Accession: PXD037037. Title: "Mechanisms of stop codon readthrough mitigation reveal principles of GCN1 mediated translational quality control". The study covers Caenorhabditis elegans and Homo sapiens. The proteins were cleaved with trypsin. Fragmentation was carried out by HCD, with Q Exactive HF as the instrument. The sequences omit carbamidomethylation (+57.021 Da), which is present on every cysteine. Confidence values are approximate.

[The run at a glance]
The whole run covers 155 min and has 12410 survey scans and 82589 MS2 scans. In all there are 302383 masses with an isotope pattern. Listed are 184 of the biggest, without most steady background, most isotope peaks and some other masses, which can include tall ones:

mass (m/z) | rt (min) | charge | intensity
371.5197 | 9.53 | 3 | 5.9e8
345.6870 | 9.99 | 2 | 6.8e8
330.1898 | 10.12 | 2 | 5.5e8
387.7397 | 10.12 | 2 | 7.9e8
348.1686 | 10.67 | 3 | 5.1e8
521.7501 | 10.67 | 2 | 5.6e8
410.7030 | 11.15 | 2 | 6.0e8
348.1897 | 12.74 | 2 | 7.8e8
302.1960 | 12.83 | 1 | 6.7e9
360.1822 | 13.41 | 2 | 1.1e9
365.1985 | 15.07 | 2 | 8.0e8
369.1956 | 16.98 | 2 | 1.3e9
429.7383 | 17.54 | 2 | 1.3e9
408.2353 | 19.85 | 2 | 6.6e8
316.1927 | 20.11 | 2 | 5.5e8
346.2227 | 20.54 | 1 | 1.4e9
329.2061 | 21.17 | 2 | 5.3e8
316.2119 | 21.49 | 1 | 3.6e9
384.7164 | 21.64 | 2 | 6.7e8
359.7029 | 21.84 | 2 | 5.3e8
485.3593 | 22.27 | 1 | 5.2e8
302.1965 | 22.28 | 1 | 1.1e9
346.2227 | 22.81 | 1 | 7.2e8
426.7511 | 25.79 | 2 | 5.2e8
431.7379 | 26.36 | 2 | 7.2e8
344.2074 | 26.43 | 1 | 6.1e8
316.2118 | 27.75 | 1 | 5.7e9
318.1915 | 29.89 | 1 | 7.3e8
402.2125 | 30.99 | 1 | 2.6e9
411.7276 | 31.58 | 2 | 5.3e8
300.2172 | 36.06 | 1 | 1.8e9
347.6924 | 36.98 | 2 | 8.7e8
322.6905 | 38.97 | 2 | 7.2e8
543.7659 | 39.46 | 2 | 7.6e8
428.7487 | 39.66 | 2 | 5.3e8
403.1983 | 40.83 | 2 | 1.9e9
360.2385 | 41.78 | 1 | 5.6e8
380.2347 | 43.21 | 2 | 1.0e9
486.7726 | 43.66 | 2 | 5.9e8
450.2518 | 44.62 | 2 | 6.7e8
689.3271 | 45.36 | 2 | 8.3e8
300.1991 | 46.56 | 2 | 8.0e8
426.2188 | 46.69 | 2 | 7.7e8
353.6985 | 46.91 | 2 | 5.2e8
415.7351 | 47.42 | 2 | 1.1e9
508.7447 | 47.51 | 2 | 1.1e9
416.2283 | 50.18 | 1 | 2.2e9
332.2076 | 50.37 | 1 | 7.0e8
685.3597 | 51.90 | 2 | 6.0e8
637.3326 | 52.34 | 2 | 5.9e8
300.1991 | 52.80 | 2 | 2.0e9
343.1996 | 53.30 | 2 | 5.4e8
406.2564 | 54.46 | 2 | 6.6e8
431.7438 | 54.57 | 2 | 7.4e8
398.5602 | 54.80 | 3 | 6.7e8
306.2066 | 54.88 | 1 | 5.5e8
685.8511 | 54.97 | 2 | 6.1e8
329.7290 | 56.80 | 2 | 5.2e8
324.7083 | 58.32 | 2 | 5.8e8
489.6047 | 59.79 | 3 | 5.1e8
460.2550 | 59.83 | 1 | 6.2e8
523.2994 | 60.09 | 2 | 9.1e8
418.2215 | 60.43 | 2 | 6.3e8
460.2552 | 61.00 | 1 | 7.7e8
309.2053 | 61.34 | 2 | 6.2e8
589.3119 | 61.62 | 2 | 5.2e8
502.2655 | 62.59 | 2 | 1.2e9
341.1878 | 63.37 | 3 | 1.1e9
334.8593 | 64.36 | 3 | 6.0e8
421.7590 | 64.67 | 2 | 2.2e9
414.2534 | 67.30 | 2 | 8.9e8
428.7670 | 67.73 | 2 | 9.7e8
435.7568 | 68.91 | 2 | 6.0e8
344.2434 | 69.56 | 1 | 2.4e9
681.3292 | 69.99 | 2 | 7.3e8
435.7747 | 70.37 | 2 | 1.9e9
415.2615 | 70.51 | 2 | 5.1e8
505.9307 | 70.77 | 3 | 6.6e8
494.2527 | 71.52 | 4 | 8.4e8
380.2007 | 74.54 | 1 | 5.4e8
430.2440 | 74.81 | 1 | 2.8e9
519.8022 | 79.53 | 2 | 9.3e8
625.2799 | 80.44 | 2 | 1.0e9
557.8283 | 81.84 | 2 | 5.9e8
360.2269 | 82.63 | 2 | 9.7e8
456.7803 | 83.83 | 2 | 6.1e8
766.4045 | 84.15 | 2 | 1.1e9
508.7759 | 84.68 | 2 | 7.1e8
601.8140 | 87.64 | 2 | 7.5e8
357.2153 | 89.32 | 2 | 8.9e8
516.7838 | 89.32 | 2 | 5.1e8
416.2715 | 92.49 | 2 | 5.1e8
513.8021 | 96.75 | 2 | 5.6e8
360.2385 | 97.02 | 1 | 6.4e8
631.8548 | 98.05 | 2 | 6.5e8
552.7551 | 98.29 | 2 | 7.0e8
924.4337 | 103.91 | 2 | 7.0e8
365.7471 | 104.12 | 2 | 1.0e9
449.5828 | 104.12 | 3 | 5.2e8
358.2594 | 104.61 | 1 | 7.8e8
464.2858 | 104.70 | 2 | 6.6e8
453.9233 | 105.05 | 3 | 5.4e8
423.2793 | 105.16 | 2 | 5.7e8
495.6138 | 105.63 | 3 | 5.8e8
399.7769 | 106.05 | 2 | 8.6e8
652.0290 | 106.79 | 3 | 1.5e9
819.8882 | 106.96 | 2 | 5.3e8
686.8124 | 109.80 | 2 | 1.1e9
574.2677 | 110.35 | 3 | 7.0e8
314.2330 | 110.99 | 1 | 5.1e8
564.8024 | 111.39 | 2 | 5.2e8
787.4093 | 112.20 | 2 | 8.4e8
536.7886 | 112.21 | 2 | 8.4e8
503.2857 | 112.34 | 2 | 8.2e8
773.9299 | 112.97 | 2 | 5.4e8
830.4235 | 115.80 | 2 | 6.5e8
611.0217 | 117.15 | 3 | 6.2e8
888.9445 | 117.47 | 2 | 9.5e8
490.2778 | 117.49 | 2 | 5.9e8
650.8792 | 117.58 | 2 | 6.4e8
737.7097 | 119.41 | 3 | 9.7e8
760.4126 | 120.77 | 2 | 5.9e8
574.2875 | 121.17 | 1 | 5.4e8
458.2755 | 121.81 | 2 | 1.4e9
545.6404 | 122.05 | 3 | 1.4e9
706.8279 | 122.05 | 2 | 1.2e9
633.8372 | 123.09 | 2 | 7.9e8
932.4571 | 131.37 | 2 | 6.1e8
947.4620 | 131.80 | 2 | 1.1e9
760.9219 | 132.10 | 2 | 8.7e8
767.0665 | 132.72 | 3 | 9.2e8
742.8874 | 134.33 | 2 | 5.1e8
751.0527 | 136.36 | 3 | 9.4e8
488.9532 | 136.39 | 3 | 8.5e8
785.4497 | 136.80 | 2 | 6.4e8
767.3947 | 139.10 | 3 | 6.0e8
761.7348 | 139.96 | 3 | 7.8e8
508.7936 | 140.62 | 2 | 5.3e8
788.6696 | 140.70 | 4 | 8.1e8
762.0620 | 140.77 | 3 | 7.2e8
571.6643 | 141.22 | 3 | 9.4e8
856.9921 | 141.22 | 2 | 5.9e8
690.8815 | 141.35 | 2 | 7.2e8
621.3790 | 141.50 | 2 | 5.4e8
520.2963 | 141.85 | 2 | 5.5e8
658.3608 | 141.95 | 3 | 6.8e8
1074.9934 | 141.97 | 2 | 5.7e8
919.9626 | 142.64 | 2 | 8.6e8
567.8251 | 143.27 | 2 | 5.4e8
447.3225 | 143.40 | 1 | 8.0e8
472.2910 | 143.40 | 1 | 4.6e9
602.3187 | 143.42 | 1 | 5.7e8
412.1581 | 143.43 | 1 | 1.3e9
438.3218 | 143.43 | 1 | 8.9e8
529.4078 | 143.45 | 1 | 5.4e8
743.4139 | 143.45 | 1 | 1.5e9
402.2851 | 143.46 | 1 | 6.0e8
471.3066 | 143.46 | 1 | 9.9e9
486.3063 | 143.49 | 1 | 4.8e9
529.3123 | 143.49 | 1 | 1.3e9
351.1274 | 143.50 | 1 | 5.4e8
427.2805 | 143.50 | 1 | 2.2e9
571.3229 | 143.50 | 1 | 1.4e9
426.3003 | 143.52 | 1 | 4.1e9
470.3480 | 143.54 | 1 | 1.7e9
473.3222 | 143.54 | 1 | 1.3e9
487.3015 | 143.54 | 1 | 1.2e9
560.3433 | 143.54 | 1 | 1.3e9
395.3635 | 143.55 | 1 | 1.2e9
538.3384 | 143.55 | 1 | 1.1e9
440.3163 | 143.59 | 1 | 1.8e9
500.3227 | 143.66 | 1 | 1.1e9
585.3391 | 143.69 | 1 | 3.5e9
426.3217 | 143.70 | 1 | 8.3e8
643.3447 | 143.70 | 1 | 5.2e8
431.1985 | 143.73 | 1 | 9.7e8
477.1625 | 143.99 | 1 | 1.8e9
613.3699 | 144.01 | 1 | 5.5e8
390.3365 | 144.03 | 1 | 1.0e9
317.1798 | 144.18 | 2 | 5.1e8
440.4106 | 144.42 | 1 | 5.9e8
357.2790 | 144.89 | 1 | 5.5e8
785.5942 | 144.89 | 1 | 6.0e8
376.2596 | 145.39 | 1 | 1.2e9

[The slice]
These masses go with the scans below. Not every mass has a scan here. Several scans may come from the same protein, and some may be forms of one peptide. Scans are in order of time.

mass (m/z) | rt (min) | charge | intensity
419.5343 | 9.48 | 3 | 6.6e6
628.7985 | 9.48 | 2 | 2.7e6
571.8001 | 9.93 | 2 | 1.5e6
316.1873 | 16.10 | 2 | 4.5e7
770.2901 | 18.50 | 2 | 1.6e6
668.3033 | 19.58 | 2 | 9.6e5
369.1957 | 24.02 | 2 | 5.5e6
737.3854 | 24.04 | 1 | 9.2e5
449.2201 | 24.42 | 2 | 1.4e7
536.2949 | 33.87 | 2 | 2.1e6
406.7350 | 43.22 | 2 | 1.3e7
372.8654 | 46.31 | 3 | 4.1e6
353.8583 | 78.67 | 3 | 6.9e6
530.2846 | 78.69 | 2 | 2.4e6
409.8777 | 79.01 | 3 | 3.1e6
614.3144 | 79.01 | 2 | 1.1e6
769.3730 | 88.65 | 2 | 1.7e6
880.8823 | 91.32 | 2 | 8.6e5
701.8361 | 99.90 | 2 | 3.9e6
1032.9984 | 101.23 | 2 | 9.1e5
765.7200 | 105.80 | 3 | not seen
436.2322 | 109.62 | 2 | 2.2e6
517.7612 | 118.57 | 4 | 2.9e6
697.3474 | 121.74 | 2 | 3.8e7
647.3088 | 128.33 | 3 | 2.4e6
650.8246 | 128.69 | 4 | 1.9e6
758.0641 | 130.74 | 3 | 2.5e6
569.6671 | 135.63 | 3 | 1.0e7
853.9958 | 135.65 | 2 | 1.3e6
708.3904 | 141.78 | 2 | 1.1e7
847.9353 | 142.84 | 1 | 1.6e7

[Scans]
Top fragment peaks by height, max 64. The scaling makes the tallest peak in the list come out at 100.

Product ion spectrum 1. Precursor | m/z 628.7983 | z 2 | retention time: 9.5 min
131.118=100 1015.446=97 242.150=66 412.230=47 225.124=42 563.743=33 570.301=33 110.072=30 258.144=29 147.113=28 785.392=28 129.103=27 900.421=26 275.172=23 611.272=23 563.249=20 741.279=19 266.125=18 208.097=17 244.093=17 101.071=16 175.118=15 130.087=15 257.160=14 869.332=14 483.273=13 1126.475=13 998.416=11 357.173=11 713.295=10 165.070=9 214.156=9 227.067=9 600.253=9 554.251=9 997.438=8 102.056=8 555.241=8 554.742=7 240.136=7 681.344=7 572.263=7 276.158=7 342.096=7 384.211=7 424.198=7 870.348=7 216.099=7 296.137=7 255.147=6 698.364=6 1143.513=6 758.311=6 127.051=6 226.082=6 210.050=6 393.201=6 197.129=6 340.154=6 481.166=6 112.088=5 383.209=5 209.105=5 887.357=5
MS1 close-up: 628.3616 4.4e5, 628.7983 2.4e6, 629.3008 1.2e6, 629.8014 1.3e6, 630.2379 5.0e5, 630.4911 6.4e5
Suggested sequence: LQDDSQSAHQK
Probability: 99%
Identified fragments: {"147.113": "y1", "275.172": "y2", "412.230": "y3", "483.273": "y4", "570.301": "y5", "698.364": "y6", "785.392": "y7", "393.201": "y7^2", "900.421": "y8", "1015.446": "y9", "1143.513": "y10", "572.263": "y10^2", "242.150": "b2", "357.173": "b3", "129.103": "y1-H2O", "130.087": "y1-NH3", "257.160": "y2-H2O", "258.144": "y2-NH3", "681.344": "y6-NH3", "997.438": "y9-H2O", "998.416": "y9-NH3", "1126.475": "y10-NH3", "563.249": "y10-H2O^2", "563.743": "y10-NH3^2", "225.124": "b2-NH3", "340.154": "b3-NH3", "214.156": "a2", "209.105": "internal-AH", "216.099": "internal-SQ", "244.093": "internal-QD", "266.125": "internal-HQ", "296.137": "internal-SAH", "424.198": "internal-QSAH", "101.071": "immonium Q", "110.072": "immonium H"}

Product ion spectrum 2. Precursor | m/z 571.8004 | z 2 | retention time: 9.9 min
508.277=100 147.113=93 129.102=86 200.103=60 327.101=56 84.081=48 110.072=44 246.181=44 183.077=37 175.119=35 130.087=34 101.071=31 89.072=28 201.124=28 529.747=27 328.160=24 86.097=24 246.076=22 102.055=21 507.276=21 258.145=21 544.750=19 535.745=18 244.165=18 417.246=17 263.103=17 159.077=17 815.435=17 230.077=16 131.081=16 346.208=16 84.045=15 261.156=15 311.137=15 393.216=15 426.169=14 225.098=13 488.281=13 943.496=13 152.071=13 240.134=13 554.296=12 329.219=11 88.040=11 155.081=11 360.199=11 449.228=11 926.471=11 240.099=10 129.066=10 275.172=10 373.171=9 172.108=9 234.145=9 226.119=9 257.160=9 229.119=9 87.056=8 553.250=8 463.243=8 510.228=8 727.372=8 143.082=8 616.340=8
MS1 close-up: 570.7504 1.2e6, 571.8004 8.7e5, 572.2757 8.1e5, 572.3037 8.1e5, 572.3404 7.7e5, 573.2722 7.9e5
Suggested sequence: AQQAQQAAAQK
Probability: 99%
Identified fragments: {"147.113": "y1", "275.172": "y2", "346.208": "y3", "417.246": "y4", "488.281": "y5", "616.340": "y6", "815.435": "y8", "943.496": "y9", "200.103": "b2", "328.160": "b3", "129.102": "y1-H2O", "130.087": "y1-NH3", "257.160": "y2-H2O", "258.145": "y2-NH3", "727.372": "y7-NH3", "926.471": "y9-NH3", "183.077": "b2-NH3", "311.137": "b3-NH3", "510.228": "b5-NH3", "172.108": "a2", "84.045": "immonium Q-NH3", "84.081": "immonium K-NH3", "101.071": "immonium Q"}

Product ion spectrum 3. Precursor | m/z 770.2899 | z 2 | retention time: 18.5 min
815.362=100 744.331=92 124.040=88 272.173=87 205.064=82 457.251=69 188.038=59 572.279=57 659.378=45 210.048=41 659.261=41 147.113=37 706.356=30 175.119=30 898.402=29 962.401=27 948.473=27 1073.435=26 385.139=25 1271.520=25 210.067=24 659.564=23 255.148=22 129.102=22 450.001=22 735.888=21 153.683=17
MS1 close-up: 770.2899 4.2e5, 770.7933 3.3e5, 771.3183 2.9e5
Suggested sequence: GM[+15.9949]EDEM[+15.9949]AGDDGQPR
Probability: 99%
Identified fragments: {"175.119": "y1", "272.173": "y2", "457.251": "y4", "572.279": "y5", "744.331": "y7", "815.362": "y8", "962.401": "y9", "205.064": "b2", "255.148": "y2-NH3", "898.402": "y9-CH4SO", "1073.435": "y10-H2O", "1271.520": "y12-CH4SO", "659.261": "y12-H2O^2", "385.139": "b4-CH4SO"}

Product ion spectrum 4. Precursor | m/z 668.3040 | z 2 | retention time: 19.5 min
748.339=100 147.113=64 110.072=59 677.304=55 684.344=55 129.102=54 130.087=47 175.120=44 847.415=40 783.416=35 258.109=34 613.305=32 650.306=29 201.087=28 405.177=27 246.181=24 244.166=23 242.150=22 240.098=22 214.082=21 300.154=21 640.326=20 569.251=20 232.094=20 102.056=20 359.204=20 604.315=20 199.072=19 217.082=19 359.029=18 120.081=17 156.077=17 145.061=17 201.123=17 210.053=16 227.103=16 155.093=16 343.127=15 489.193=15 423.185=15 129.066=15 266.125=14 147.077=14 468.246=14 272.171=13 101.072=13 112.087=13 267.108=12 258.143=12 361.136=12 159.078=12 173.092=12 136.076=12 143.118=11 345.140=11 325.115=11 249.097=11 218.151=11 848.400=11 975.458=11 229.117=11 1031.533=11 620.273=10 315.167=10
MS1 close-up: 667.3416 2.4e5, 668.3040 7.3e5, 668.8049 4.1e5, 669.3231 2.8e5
Suggested sequence: SGSEQVAGNM[+15.9949]SPR
Probability: 99%
Identified fragments: {"175.120": "y1", "272.171": "y2", "359.204": "y3", "620.273": "y5", "677.304": "y6", "748.339": "y7", "847.415": "y8", "975.458": "y9", "145.061": "b2", "232.094": "b3", "361.136": "b4", "489.193": "b5", "613.305": "y6-CH4SO", "684.344": "y7-CH4SO", "783.416": "y8-CH4SO", "214.082": "b3-H2O", "343.127": "b4-H2O", "345.140": "internal-SEQ", "101.072": "immonium Q", "102.056": "immonium E", "112.087": "immonium R-NH3"}

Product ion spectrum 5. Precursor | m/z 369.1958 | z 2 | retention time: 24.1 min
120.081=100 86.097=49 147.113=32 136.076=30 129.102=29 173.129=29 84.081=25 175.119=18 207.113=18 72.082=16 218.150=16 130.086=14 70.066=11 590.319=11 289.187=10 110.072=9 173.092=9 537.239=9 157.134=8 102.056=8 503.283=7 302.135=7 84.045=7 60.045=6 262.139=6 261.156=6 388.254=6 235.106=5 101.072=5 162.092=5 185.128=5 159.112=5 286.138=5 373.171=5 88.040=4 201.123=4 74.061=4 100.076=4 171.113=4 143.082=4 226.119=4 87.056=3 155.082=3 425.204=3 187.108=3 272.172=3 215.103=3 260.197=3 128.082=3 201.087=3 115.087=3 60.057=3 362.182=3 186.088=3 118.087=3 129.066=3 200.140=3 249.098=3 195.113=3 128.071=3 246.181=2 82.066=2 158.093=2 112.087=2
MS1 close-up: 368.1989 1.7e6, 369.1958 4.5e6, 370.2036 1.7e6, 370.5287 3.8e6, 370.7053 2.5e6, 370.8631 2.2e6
Suggested sequence: FSDVAAK
Probability: 95%
Identified fragments: {"147.113": "y1", "218.150": "y2", "289.187": "y3", "388.254": "y4", "503.283": "y5", "590.319": "y6", "235.106": "b2", "129.102": "y1-H2O", "130.086": "y1-NH3", "200.140": "y2-H2O", "201.123": "y2-NH3", "207.113": "a2", "286.138": "internal-DVA", "302.135": "internal-SDV", "373.171": "internal-SDVA", "60.045": "immonium S", "72.082": "immonium V", "84.081": "immonium K-NH3", "88.040": "immonium D", "120.081": "immonium F"}

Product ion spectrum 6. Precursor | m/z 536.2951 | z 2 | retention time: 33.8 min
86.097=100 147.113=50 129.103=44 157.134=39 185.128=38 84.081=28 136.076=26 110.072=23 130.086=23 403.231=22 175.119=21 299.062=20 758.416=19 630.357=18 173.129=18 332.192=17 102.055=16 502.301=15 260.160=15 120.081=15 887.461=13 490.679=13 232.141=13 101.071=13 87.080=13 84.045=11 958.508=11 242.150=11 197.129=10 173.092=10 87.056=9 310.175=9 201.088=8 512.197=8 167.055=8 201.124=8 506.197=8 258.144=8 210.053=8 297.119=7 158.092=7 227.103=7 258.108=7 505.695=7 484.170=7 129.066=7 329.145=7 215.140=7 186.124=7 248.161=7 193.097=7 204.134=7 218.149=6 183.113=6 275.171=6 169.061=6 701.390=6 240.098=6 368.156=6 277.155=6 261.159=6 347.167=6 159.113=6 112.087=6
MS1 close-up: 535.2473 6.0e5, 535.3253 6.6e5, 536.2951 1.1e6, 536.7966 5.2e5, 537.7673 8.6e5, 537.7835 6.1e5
Suggested sequence: IAEGAGAVAGGAK
Probability: 99%
Identified fragments: {"147.113": "y1", "218.149": "y2", "275.171": "y3", "332.192": "y4", "403.231": "y5", "502.301": "y6", "630.357": "y8", "701.390": "y9", "758.416": "y10", "887.461": "y11", "958.508": "y12", "185.128": "b2", "129.103": "y1-H2O", "130.086": "y1-NH3", "201.124": "y2-NH3", "258.144": "y3-NH3", "157.134": "a2", "101.071": "internal-GA-CO", "129.066": "internal-GA", "173.092": "internal-AE-CO", "201.088": "internal-AE", "240.098": "internal-AEG-H2O", "242.150": "internal-AVA", "258.108": "internal-AEG", "329.145": "internal-AEGA", "84.045": "immonium E-H2O", "84.081": "immonium K-NH3", "86.097": "immonium L/I", "102.055": "immonium E"}

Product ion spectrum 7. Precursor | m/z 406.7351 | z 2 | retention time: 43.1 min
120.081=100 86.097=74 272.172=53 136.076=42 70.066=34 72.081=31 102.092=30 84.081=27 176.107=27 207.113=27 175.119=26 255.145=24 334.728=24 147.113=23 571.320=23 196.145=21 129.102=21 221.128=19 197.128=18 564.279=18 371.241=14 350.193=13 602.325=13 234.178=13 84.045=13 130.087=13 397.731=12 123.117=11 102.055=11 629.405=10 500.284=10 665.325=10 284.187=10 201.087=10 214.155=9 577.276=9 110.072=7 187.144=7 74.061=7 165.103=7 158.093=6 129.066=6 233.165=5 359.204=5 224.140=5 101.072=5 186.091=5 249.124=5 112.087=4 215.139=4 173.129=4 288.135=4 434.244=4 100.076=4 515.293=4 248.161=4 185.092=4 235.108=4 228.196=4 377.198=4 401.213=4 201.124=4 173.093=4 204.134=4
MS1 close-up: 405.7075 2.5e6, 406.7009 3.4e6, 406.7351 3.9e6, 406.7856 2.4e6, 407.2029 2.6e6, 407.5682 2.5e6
Suggested sequence: QLAEVPR
Probability: 99%
Identified fragments: {"175.119": "y1", "272.172": "y2", "371.241": "y3", "500.284": "y4", "571.320": "y5", "158.093": "y1-NH3", "255.145": "y2-NH3", "224.140": "b2-H2O", "101.072": "a1", "214.155": "a2", "397.731": "prec-H2O^2", "70.066": "immonium P", "72.081": "immonium V", "84.045": "immonium E-H2O", "86.097": "immonium L/I", "102.055": "immonium E", "112.087": "immonium R-NH3"}

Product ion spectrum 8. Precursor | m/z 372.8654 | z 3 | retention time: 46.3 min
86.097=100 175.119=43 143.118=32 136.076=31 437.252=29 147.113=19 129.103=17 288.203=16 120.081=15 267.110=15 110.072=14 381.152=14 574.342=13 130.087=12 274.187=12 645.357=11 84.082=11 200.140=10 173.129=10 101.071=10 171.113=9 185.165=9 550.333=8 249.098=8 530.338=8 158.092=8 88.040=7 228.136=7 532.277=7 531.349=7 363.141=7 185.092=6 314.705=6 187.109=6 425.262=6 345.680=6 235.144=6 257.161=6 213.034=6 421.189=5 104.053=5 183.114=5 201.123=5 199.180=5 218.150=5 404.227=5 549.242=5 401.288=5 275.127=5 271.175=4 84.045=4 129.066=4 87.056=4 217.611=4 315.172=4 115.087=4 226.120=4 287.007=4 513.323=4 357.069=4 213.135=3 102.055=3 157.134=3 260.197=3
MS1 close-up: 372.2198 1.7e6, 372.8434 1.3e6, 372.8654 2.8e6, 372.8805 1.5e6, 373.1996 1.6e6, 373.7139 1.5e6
Suggested sequence: EHNVSIYVR
Probability: 99%
Identified fragments: {"175.119": "y1", "274.187": "y2", "437.252": "y3", "550.333": "y4", "267.110": "b2", "381.152": "b3", "158.092": "y1-NH3", "257.161": "y2-NH3", "249.098": "b2-H2O", "363.141": "b3-H2O", "549.242": "b5-H2O", "275.127": "b5-H2O^2", "102.055": "a1", "173.129": "internal-SI-CO", "183.114": "internal-SI-H2O", "187.109": "internal-VS", "201.123": "internal-SI", "84.045": "immonium E-H2O", "86.097": "immonium L/I", "87.056": "immonium N", "110.072": "immonium H", "136.076": "immonium Y"}

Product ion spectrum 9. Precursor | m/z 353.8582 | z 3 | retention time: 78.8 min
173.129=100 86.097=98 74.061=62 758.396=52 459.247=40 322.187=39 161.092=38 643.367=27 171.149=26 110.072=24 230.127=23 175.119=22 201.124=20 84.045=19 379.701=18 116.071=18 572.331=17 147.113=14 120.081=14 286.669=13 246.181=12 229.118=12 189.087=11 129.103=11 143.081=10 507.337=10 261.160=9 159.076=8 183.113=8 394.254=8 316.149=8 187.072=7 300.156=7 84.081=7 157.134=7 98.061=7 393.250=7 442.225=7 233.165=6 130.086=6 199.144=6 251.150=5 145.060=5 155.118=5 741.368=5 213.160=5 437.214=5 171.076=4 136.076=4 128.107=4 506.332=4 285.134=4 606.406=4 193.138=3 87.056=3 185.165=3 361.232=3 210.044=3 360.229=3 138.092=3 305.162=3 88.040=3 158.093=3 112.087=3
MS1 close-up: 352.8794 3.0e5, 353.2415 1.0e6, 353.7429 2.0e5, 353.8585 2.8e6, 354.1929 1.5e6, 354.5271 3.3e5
Suggested sequence: TSIDALHFR
Probability: 99%
Identified fragments: {"175.119": "y1", "322.187": "y2", "459.247": "y3", "230.127": "y3^2", "572.331": "y4", "286.669": "y4^2", "643.367": "y5", "758.396": "y6", "379.701": "y6^2", "189.087": "b2", "158.093": "y1-NH3", "305.162": "y2-NH3", "442.225": "y3-NH3", "741.368": "y6-NH3", "171.076": "b2-H2O", "74.061": "a1", "161.092": "a2", "159.076": "internal-DA-CO", "173.129": "internal-SI-CO", "183.113": "internal-SI-H2O", "187.072": "internal-DA", "201.124": "internal-SI", "229.118": "internal-ID", "251.150": "internal-LH", "285.134": "internal-HF", "300.156": "internal-IDA", "316.149": "internal-SID", "437.214": "internal-DALH", "86.097": "immonium L/I", "88.040": "immonium D", "110.072": "immonium H", "112.087": "immonium R-NH3", "120.081": "immonium F"}

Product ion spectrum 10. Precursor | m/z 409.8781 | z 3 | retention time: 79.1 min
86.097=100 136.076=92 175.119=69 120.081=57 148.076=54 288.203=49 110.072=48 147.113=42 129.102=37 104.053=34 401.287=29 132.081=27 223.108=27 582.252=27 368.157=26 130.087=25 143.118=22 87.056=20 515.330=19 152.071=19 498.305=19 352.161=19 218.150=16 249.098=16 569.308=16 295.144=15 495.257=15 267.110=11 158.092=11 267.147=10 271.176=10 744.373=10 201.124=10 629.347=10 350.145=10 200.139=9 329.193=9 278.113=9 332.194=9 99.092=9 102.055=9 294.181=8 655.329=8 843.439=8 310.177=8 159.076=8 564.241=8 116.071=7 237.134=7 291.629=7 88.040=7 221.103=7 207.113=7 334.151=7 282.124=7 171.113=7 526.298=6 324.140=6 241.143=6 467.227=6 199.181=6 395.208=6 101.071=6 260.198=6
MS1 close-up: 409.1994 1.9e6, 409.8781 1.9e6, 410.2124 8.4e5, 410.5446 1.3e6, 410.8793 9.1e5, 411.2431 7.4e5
Suggested sequence: TEHVDMNLLR
Probability: 99%
Identified fragments: {"175.119": "y1", "288.203": "y2", "401.287": "y3", "515.330": "y4", "368.157": "b3", "467.227": "b4", "582.252": "b5", "291.629": "b5^2", "158.092": "y1-NH3", "271.176": "y2-NH3", "498.305": "y4-NH3", "629.347": "y5-NH3", "744.373": "y6-NH3", "843.439": "y7-NH3", "350.145": "b3-H2O", "564.241": "b5-H2O", "237.134": "internal-HV", "249.098": "internal-EH-H2O", "267.110": "internal-EH", "352.161": "internal-HVD", "86.097": "immonium L/I", "87.056": "immonium N", "88.040": "immonium D", "102.055": "immonium E", "104.053": "immonium M", "110.072": "immonium H"}

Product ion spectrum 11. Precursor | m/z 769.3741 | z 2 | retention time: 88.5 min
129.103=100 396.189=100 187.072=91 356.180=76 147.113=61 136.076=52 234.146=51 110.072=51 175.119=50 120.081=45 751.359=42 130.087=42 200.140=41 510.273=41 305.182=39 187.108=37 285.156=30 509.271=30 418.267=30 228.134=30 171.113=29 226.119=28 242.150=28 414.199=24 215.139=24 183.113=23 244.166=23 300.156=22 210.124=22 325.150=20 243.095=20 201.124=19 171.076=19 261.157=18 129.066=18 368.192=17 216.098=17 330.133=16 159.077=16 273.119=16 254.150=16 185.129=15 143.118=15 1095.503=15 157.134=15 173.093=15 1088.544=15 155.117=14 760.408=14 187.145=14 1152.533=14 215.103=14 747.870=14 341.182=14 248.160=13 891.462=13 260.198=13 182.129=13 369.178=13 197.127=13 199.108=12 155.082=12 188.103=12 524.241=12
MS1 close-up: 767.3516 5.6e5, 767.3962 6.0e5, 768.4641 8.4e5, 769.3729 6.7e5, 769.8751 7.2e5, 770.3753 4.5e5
Suggested sequence: IGNTGGM[+15.9949]MDNILASK
Probability: 90%
Alternatives: IGNTGGMM[+15.9949]DNILASK, probability 5%
Identified fragments for the leading candidate: {"147.113": "y1", "234.146": "y2", "305.182": "y3", "418.267": "y4", "891.462": "y8", "1152.533": "y11", "171.113": "b2", "285.156": "b3", "129.103": "y1-H2O", "130.087": "y1-NH3", "1088.544": "y11-CH4SO", "368.192": "b4-H2O", "369.178": "b4-NH3", "143.118": "a2", "216.098": "internal-TGG", "273.119": "internal-GNT"}

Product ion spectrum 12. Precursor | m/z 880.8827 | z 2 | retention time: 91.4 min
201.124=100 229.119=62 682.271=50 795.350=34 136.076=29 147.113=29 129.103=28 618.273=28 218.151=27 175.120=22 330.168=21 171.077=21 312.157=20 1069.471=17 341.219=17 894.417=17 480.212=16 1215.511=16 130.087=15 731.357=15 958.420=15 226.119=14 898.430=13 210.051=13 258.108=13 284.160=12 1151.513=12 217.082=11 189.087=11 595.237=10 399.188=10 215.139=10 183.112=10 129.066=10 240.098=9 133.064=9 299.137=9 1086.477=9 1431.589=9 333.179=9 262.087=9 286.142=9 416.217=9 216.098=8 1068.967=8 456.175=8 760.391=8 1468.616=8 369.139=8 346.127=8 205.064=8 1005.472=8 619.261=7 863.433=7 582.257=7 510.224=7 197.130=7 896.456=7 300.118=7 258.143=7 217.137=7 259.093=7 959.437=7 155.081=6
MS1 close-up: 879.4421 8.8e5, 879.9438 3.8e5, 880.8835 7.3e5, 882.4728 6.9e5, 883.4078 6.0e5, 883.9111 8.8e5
Suggested sequence: DLTSEEQYISDM[+15.9949]DAK
Probability: 99%
Identified fragments: {"147.113": "y1", "218.151": "y2", "333.179": "y3", "480.212": "y4", "595.237": "y5", "682.271": "y6", "795.350": "y7", "958.420": "y8", "1086.477": "y9", "1215.511": "y10", "1431.589": "y12", "229.119": "b2", "330.168": "b3", "129.103": "y1-H2O", "130.087": "y1-NH3", "416.217": "y4-CH4SO", "618.273": "y6-CH4SO", "731.357": "y7-CH4SO", "894.417": "y8-CH4SO", "1069.471": "y9-NH3", "312.157": "b3-H2O", "399.188": "b4-H2O", "201.124": "a2", "171.077": "internal-TS-H2O", "189.087": "internal-TS", "197.130": "internal-LT-H2O", "215.139": "internal-LT", "217.082": "internal-SE", "240.098": "internal-EQ-H2O", "258.108": "internal-EQ", "259.093": "internal-EE", "346.127": "internal-SEE", "136.076": "immonium Y"}

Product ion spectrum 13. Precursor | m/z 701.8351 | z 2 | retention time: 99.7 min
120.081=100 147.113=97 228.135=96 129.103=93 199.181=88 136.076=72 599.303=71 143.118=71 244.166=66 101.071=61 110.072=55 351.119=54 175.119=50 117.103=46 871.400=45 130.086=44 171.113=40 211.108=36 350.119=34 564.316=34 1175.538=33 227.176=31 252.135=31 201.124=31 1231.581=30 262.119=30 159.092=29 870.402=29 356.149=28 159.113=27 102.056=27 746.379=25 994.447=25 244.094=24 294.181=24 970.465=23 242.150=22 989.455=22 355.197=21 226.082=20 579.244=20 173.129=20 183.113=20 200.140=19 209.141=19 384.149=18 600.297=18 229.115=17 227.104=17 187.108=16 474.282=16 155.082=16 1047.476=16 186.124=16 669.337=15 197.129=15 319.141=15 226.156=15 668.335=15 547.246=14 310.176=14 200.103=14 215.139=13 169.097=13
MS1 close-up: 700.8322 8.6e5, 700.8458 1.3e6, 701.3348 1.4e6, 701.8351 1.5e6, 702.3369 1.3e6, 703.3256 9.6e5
Suggested sequence: VQWNEFPEEPK
Probability: 99%
Identified fragments: {"147.113": "y1", "244.166": "y2", "599.303": "y5", "746.379": "y6", "989.455": "y8", "1175.538": "y9", "228.135": "b2", "129.103": "y1-H2O", "130.086": "y1-NH3", "226.156": "y2-H2O", "355.197": "y3-H2O", "211.108": "b2-NH3", "200.140": "a2", "356.149": "internal-PEE", "101.071": "immonium Q", "102.056": "immonium E", "120.081": "immonium F", "159.092": "immonium W"}

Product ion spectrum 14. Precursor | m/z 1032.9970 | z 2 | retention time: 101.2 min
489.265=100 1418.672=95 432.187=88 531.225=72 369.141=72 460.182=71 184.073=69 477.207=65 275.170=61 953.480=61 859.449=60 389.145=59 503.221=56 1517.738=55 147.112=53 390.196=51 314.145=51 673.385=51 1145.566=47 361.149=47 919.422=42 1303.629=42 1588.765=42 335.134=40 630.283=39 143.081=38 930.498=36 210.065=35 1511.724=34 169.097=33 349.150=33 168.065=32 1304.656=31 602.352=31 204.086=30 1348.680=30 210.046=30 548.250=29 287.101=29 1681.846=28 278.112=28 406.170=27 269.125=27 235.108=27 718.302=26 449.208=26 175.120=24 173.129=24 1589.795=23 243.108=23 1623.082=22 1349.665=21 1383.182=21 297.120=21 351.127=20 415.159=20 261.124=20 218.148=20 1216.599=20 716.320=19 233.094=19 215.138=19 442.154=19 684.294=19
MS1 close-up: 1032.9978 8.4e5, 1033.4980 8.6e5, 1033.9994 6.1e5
Suggested sequence: AAGNYAVDSANTAGEAIVDGAK
Probability: 99%
Identified fragments: {"147.112": "y1", "218.148": "y2", "275.170": "y3", "390.196": "y4", "489.265": "y5", "602.352": "y6", "673.385": "y7", "859.449": "y9", "1145.566": "y12", "1216.599": "y13", "1303.629": "y14", "1418.672": "y15", "1517.738": "y16", "1588.765": "y17", "143.081": "b2", "314.145": "b4", "477.207": "b5", "548.250": "b6", "297.120": "b4-NH3", "460.182": "b5-NH3", "630.283": "b7-NH3", "235.108": "internal-YA", "243.108": "internal-AGN", "278.112": "internal-NY", "335.134": "internal-GNY", "349.150": "internal-NYA", "406.170": "internal-AGNY"}

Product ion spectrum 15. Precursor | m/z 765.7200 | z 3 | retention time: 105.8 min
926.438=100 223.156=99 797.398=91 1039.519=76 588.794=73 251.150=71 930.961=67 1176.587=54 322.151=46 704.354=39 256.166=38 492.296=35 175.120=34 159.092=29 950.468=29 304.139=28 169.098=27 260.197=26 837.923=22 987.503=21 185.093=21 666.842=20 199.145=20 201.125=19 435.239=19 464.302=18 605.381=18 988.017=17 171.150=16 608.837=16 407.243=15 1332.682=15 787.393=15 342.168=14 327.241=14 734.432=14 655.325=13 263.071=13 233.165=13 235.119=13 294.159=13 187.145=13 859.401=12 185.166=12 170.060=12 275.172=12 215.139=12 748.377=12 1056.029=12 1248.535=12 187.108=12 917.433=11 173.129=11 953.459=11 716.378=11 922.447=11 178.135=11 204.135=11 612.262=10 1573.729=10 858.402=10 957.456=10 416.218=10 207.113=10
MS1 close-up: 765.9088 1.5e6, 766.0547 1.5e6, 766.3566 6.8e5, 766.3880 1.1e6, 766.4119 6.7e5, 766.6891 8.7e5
Suggested sequence: SPHIWTGNADQEDRVESLIK
Probability: 90%
Identified fragments: {"260.197": "y2", "187.145": "y3^2", "608.837": "y10^2", "787.393": "y14^2", "837.923": "y15^2", "930.961": "y16^2", "987.503": "y17^2", "1056.029": "y18^2", "185.093": "b2", "322.151": "b3", "435.239": "b4", "922.447": "y16-NH3^2", "304.139": "b3-H2O", "704.354": "b6-H2O", "294.159": "a3", "407.243": "a4", "159.092": "immonium W"}

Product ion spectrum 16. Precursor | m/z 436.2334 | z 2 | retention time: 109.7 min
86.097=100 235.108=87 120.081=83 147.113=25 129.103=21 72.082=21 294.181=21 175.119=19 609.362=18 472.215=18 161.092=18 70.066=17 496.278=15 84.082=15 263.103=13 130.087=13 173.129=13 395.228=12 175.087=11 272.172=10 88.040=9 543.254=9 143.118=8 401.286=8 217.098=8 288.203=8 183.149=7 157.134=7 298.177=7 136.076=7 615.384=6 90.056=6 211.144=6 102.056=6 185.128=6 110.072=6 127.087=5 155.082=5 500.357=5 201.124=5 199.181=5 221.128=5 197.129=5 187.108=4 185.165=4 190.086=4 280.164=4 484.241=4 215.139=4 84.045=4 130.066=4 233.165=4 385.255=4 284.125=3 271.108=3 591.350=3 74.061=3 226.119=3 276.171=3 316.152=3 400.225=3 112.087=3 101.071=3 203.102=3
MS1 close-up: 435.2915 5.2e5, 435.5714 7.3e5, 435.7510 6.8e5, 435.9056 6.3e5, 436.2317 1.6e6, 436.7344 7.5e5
Suggested sequence: DFLTTFK
Probability: 85%
Identified fragments: {"147.113": "y1", "294.181": "y2", "395.228": "y3", "496.278": "y4", "609.362": "y5", "263.103": "b2", "129.103": "y1-H2O", "130.087": "y1-NH3", "276.171": "y2-H2O", "591.350": "y5-H2O", "88.040": "a1", "235.108": "a2", "197.129": "internal-LT-H2O", "203.102": "internal-TT", "215.139": "internal-LT", "74.061": "immonium T", "84.082": "immonium K-NH3", "86.097": "immonium L/I", "120.081": "immonium F"}

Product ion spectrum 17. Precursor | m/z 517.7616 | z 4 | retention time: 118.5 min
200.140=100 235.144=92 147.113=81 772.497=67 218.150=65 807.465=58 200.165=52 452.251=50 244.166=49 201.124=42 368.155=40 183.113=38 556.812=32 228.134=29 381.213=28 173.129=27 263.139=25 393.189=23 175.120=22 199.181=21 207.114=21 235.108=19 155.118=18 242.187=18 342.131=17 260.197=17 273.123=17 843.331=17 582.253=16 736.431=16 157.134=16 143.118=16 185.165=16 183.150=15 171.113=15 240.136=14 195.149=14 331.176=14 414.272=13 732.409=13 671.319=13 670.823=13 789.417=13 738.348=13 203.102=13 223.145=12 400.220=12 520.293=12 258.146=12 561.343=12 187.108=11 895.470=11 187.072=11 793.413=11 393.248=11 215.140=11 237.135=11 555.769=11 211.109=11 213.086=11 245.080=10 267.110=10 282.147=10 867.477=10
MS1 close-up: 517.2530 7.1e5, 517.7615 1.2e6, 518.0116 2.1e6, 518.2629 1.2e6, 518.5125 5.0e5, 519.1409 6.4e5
Suggested sequence: TEHVDM[+15.9949]NLLRDYIAYAK
Probability: 99%
Identified fragments: {"147.113": "y1", "218.150": "y2", "381.213": "y3", "452.251": "y4", "556.812": "y9^2", "368.155": "b3", "582.253": "b5", "843.331": "b7", "670.823": "b11^2", "200.140": "y2-H2O", "201.124": "y2-NH3", "213.086": "b2-H2O", "203.102": "a2", "671.319": "b11^2 13C"}

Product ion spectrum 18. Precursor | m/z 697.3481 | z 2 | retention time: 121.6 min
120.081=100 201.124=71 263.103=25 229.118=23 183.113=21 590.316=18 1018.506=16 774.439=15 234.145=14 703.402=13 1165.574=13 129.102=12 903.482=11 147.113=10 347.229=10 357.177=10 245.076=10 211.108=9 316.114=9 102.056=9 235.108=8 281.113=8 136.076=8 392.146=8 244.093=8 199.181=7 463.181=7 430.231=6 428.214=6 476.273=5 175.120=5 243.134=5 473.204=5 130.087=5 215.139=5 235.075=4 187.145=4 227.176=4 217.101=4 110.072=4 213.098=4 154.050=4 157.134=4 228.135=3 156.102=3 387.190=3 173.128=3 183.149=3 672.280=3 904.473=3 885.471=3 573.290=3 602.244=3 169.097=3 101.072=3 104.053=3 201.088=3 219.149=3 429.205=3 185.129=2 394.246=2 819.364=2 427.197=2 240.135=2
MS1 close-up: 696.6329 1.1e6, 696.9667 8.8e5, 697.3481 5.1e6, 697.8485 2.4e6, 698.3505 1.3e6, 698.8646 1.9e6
Suggested sequence: EVFDEAINELSK
Probability: 99%
Identified fragments: {"147.113": "y1", "234.145": "y2", "347.229": "y3", "476.273": "y4", "590.316": "y5", "703.402": "y6", "774.439": "y7", "903.482": "y8", "1018.506": "y9", "1165.574": "y10", "229.118": "b2", "129.102": "y1-H2O", "130.087": "y1-NH3", "573.290": "y5-NH3", "885.471": "y8-H2O", "211.108": "b2-H2O", "473.204": "b4-H2O", "602.244": "b5-H2O", "102.056": "a1", "201.124": "a2", "157.134": "internal-AI-CO", "185.129": "internal-AI", "201.088": "internal-EA", "215.139": "internal-EL-CO", "228.135": "internal-IN", "235.108": "internal-FD-CO", "243.134": "internal-EL", "244.093": "internal-NE", "245.076": "internal-DE", "263.103": "internal-FD", "316.114": "internal-DEA", "357.177": "internal-INE", "392.146": "internal-FDE", "428.214": "internal-EAIN", "463.181": "internal-FDEA", "120.081": "immonium F"}

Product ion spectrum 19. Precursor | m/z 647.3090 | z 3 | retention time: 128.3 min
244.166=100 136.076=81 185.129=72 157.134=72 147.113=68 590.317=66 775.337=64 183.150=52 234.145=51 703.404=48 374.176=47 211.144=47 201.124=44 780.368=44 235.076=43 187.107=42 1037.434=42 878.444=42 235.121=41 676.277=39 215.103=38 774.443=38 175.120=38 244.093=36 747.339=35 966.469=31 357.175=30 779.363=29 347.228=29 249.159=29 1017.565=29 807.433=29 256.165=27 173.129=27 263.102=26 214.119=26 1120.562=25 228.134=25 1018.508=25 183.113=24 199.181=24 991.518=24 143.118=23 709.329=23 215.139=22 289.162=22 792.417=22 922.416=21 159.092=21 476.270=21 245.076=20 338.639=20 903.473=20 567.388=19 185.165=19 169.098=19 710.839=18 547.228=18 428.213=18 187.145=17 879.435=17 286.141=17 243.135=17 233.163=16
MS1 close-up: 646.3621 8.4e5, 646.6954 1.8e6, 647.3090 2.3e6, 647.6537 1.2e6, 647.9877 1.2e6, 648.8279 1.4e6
Against scan 18, this peptide measures about 546.22 Da heavier. The peaks in common include scan 18's y2, y3, y4, y5, y6, y7, y8 and y9. Moved by the same mass: scan 18's b2 to 775.337 (b6 here).
Suggested sequence: TCQ[+0.9840]REVFDEAINELSK
Probability: 95%
Identified fragments: {"147.113": "y1", "234.145": "y2", "347.228": "y3", "476.270": "y4", "590.317": "y5", "703.404": "y6", "774.443": "y7", "903.473": "y8", "1018.508": "y9", "547.228": "b4", "676.277": "b5", "338.639": "b5^2", "775.337": "b6", "922.416": "b7", "1037.434": "b8", "357.175": "internal-INE", "428.213": "internal-EAIN"}

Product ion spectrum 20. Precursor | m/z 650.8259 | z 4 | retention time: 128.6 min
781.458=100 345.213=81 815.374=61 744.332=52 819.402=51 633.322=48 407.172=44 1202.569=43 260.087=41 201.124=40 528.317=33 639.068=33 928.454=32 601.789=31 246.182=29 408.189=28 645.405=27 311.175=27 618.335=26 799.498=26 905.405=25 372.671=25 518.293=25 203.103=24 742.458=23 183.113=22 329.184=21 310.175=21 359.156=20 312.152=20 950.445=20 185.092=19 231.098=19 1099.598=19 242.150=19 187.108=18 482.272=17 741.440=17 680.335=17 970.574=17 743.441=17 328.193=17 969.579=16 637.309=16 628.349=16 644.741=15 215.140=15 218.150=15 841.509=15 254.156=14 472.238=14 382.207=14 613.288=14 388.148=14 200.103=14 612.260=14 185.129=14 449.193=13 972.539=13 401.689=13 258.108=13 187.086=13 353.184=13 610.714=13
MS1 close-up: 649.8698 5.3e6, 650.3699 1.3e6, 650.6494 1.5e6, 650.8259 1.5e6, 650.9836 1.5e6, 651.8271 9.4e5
Suggested sequence: RPDIM[+15.9949]DALAQSIAPSIYEHDDVK
Probability: 90%
Identified fragments: {"246.182": "y2", "613.288": "y5", "905.405": "y7", "1202.569": "y10", "601.789": "y10^2", "637.309": "y11^2", "482.272": "b4", "744.332": "b6", "372.671": "b6^2", "815.374": "b7", "408.189": "b7^2", "928.454": "b8", "680.335": "b6-CH4SO", "329.184": "internal-QSI"}

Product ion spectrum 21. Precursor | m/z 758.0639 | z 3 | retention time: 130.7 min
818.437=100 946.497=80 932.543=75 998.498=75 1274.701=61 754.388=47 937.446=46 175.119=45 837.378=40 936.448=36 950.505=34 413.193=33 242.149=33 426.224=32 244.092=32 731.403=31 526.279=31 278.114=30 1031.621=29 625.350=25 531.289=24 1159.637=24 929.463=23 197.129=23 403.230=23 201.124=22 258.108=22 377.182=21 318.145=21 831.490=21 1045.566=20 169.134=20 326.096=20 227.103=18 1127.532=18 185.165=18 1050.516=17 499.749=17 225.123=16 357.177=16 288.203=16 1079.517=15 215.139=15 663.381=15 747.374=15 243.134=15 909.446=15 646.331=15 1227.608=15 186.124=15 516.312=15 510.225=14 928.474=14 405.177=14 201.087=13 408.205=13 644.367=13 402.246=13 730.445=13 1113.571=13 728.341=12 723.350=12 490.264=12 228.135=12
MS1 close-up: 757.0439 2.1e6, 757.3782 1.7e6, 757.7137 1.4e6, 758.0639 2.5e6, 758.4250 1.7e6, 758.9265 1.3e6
Suggested sequence: FQHIVEPVYNVQSSLENIR
Probability: 99%
Identified fragments: {"175.119": "y1", "288.203": "y2", "402.246": "y3", "531.289": "y4", "644.367": "y5", "731.403": "y6", "818.437": "y7", "946.497": "y8", "1045.566": "y9", "413.193": "b3", "526.279": "b4", "625.350": "b5", "754.388": "b6", "426.224": "b7^2", "950.505": "b8", "1113.571": "b9", "1227.608": "b10", "928.474": "y8-H2O", "929.463": "y8-NH3", "357.177": "internal-LEN", "377.182": "internal-VYN"}

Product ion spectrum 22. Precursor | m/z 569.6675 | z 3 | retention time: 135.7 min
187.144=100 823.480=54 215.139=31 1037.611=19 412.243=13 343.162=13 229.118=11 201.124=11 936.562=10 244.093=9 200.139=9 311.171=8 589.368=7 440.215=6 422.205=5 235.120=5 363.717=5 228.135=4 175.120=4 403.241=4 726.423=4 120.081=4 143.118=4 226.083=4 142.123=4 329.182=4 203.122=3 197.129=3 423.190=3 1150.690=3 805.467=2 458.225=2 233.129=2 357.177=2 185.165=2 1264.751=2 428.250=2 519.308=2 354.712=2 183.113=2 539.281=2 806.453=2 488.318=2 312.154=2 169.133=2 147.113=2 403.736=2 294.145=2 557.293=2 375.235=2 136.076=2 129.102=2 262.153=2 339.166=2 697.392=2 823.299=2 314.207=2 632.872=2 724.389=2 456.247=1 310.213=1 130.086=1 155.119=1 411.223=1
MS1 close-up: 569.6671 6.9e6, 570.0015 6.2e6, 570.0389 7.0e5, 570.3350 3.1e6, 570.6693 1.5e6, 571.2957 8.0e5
Suggested sequence: TIVENITLPHTLLSR
Probability: 99%
Identified fragments: {"175.120": "y1", "262.153": "y2", "375.235": "y3", "488.318": "y4", "589.368": "y5", "726.423": "y6", "363.717": "y6^2", "823.480": "y7", "412.243": "y7^2", "936.562": "y8", "1037.611": "y9", "519.308": "y9^2", "1150.690": "y10", "1264.751": "y11", "632.872": "y11^2", "697.392": "y12^2", "215.139": "b2", "314.207": "b3", "557.293": "b5", "354.712": "y6-H2O^2", "805.467": "y7-H2O", "806.453": "y7-NH3", "403.241": "y7-H2O^2", "403.736": "y7-NH3^2", "197.129": "b2-H2O", "539.281": "b5-H2O", "187.144": "a2", "183.113": "internal-LS-H2O", "200.139": "internal-NI-CO", "201.124": "internal-LS", "226.083": "internal-EN-H2O", "228.135": "internal-NI", "229.118": "internal-VE", "235.120": "internal-PH", "244.093": "internal-EN", "311.171": "internal-NIT-H2O", "329.182": "internal-NIT", "339.166": "internal-ENI-H2O", "343.162": "internal-VEN", "357.177": "internal-ENI", "456.247": "internal-IVEN", "458.225": "internal-ENIT"}

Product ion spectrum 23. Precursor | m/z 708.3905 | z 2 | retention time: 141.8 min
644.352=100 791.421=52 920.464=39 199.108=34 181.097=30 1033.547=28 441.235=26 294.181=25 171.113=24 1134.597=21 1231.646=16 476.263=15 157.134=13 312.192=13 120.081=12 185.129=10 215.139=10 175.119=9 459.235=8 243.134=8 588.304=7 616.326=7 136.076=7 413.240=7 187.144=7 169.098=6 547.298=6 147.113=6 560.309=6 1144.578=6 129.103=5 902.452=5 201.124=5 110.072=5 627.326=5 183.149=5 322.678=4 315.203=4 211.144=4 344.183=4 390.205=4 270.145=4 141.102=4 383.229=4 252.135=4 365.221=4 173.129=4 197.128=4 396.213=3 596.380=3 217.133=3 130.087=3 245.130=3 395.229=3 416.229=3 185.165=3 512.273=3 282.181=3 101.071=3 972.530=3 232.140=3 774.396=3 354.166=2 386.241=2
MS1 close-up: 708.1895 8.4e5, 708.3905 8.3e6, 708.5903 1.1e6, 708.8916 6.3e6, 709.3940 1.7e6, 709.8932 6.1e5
Suggested sequence: IAPTLEFPAPFGR
Probability: 99%
Identified fragments: {"175.119": "y1", "232.140": "y2", "476.263": "y4", "547.298": "y5", "644.352": "y6", "322.678": "y6^2", "791.421": "y7", "396.213": "y7^2", "920.464": "y8", "1033.547": "y9", "1134.597": "y10", "1231.646": "y11", "616.326": "y11^2", "185.129": "b2", "282.181": "b3", "383.229": "b4", "459.235": "y4-NH3", "627.326": "y6-NH3", "774.396": "y7-NH3", "902.452": "y8-H2O", "365.221": "b4-H2O", "157.134": "a2", "141.102": "internal-AP-CO", "169.098": "internal-AP", "171.113": "internal-PT-CO", "181.097": "internal-PT-H2O", "187.144": "internal-TL-CO", "197.128": "internal-TL-H2O", "199.108": "internal-PT", "215.139": "internal-TL", "217.133": "internal-FP-CO", "243.134": "internal-LE", "245.130": "internal-FP", "252.135": "internal-APT-H2O", "270.145": "internal-APT", "294.181": "internal-PTL-H2O", "312.192": "internal-PTL", "344.183": "internal-TLE", "390.205": "internal-LEF", "441.235": "internal-PTLE", "588.304": "internal-PTLEF", "120.081": "immonium F"}

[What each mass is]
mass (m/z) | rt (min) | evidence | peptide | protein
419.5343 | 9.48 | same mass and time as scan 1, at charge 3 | LQDDSQSAHQK | pals-39
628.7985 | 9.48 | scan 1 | LQDDSQSAHQK | pals-39
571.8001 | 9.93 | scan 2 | AQQAQQAAAQK | Prion-like-(Q/N-rich)-domain-bearing protein (B7FAR9)
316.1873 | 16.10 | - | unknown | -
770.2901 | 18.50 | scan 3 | GM[+15.9949]EDEM[+15.9949]AGDDGQPR | mcm-4
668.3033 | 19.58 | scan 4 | SGSEQVAGNM[+15.9949]SPR | mcm-4
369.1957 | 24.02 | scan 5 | FSDVAAK | acly-2
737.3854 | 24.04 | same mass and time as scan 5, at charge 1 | FSDVAAK | acly-2
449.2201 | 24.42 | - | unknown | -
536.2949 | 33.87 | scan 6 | IAEGAGAVAGGAK | dur-1
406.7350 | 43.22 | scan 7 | QLAEVPR | pmp-4
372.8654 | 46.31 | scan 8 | EHNVSIYVR | acly-2
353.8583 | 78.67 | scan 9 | TSIDALHFR | mcm-4
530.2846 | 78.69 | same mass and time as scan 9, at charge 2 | TSIDALHFR | mcm-4
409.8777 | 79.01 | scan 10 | TEHVDMNLLR | mcm-4
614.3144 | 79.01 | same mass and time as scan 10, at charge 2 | TEHVDMNLLR | mcm-4
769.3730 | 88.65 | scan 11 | IGNTGGM[+15.9949]MDNILASK (site uncertain) | acly-2
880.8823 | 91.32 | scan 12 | DLTSEEQYISDM[+15.9949]DAK | acly-2
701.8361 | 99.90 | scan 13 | VQWNEFPEEPK | Prion-like-(Q/N-rich)-domain-bearing protein (B7FAR9)
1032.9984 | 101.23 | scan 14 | AAGNYAVDSANTAGEAIVDGAK | dur-1
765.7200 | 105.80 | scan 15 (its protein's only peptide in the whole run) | SPHIWTGNADQEDRVESLIK | CHCH domain-containing protein (C6KRJ5) (rests on one peptide)
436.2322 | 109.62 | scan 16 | DFLTTFK | mcm-4
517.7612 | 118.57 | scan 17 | TEHVDM[+15.9949]NLLRDYIAYAK | mcm-4
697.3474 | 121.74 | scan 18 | EVFDEAINELSK | mcm-4
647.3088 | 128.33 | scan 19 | TCQ[+0.9840]REVFDEAINELSK | mcm-4
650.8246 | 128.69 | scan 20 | RPDIM[+15.9949]DALAQSIAPSIYEHDDVK | mcm-4
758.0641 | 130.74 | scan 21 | FQHIVEPVYNVQSSLENIR | pals-39
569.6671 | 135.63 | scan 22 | TIVENITLPHTLLSR | mcm-4
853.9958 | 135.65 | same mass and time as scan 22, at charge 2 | TIVENITLPHTLLSR | mcm-4
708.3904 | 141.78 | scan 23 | IAPTLEFPAPFGR | acly-2
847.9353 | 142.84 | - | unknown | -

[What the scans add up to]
- Scans 1 and 21: 2 peptides of Protein containing ALS2cr12 (ALS2CR12) signature (pals-39, B6EU64). These scans cover residues 38-48 and 258-276 of its 413 residues.
- Scans 2 and 13: 2 peptides of Prion-like-(Q/N-rich)-domain-bearing protein (CELE_Y43F8B.1, B7FAR9). These scans cover residues 297-307 and 518-528 of its 711 residues.
- Scans 3, 4, 9, 10, 16, 17, 18, 19, 20 and 22: 10 peptides of DNA replication licensing factor mcm-4 (mcm-4, Q95XQ8). These scans cover residues 30-42, 91-104, 123-129, 377-385, 414-436, 588-602, 639-655 and 791-806 of its 823 residues.
- Scans 5, 8, 11, 12 and 23: 5 peptides of ATP-citrate synthase (acly-2, P90731). These scans cover residues 39-45, 243-270, 382-390 and 632-646 of its 1099 residues.
- Scans 6 and 14: 2 peptides of Dauer Up-Regulated (dur-1, H9G2U2). These scans cover residues 542-563 and 704-716 of its 821 residues.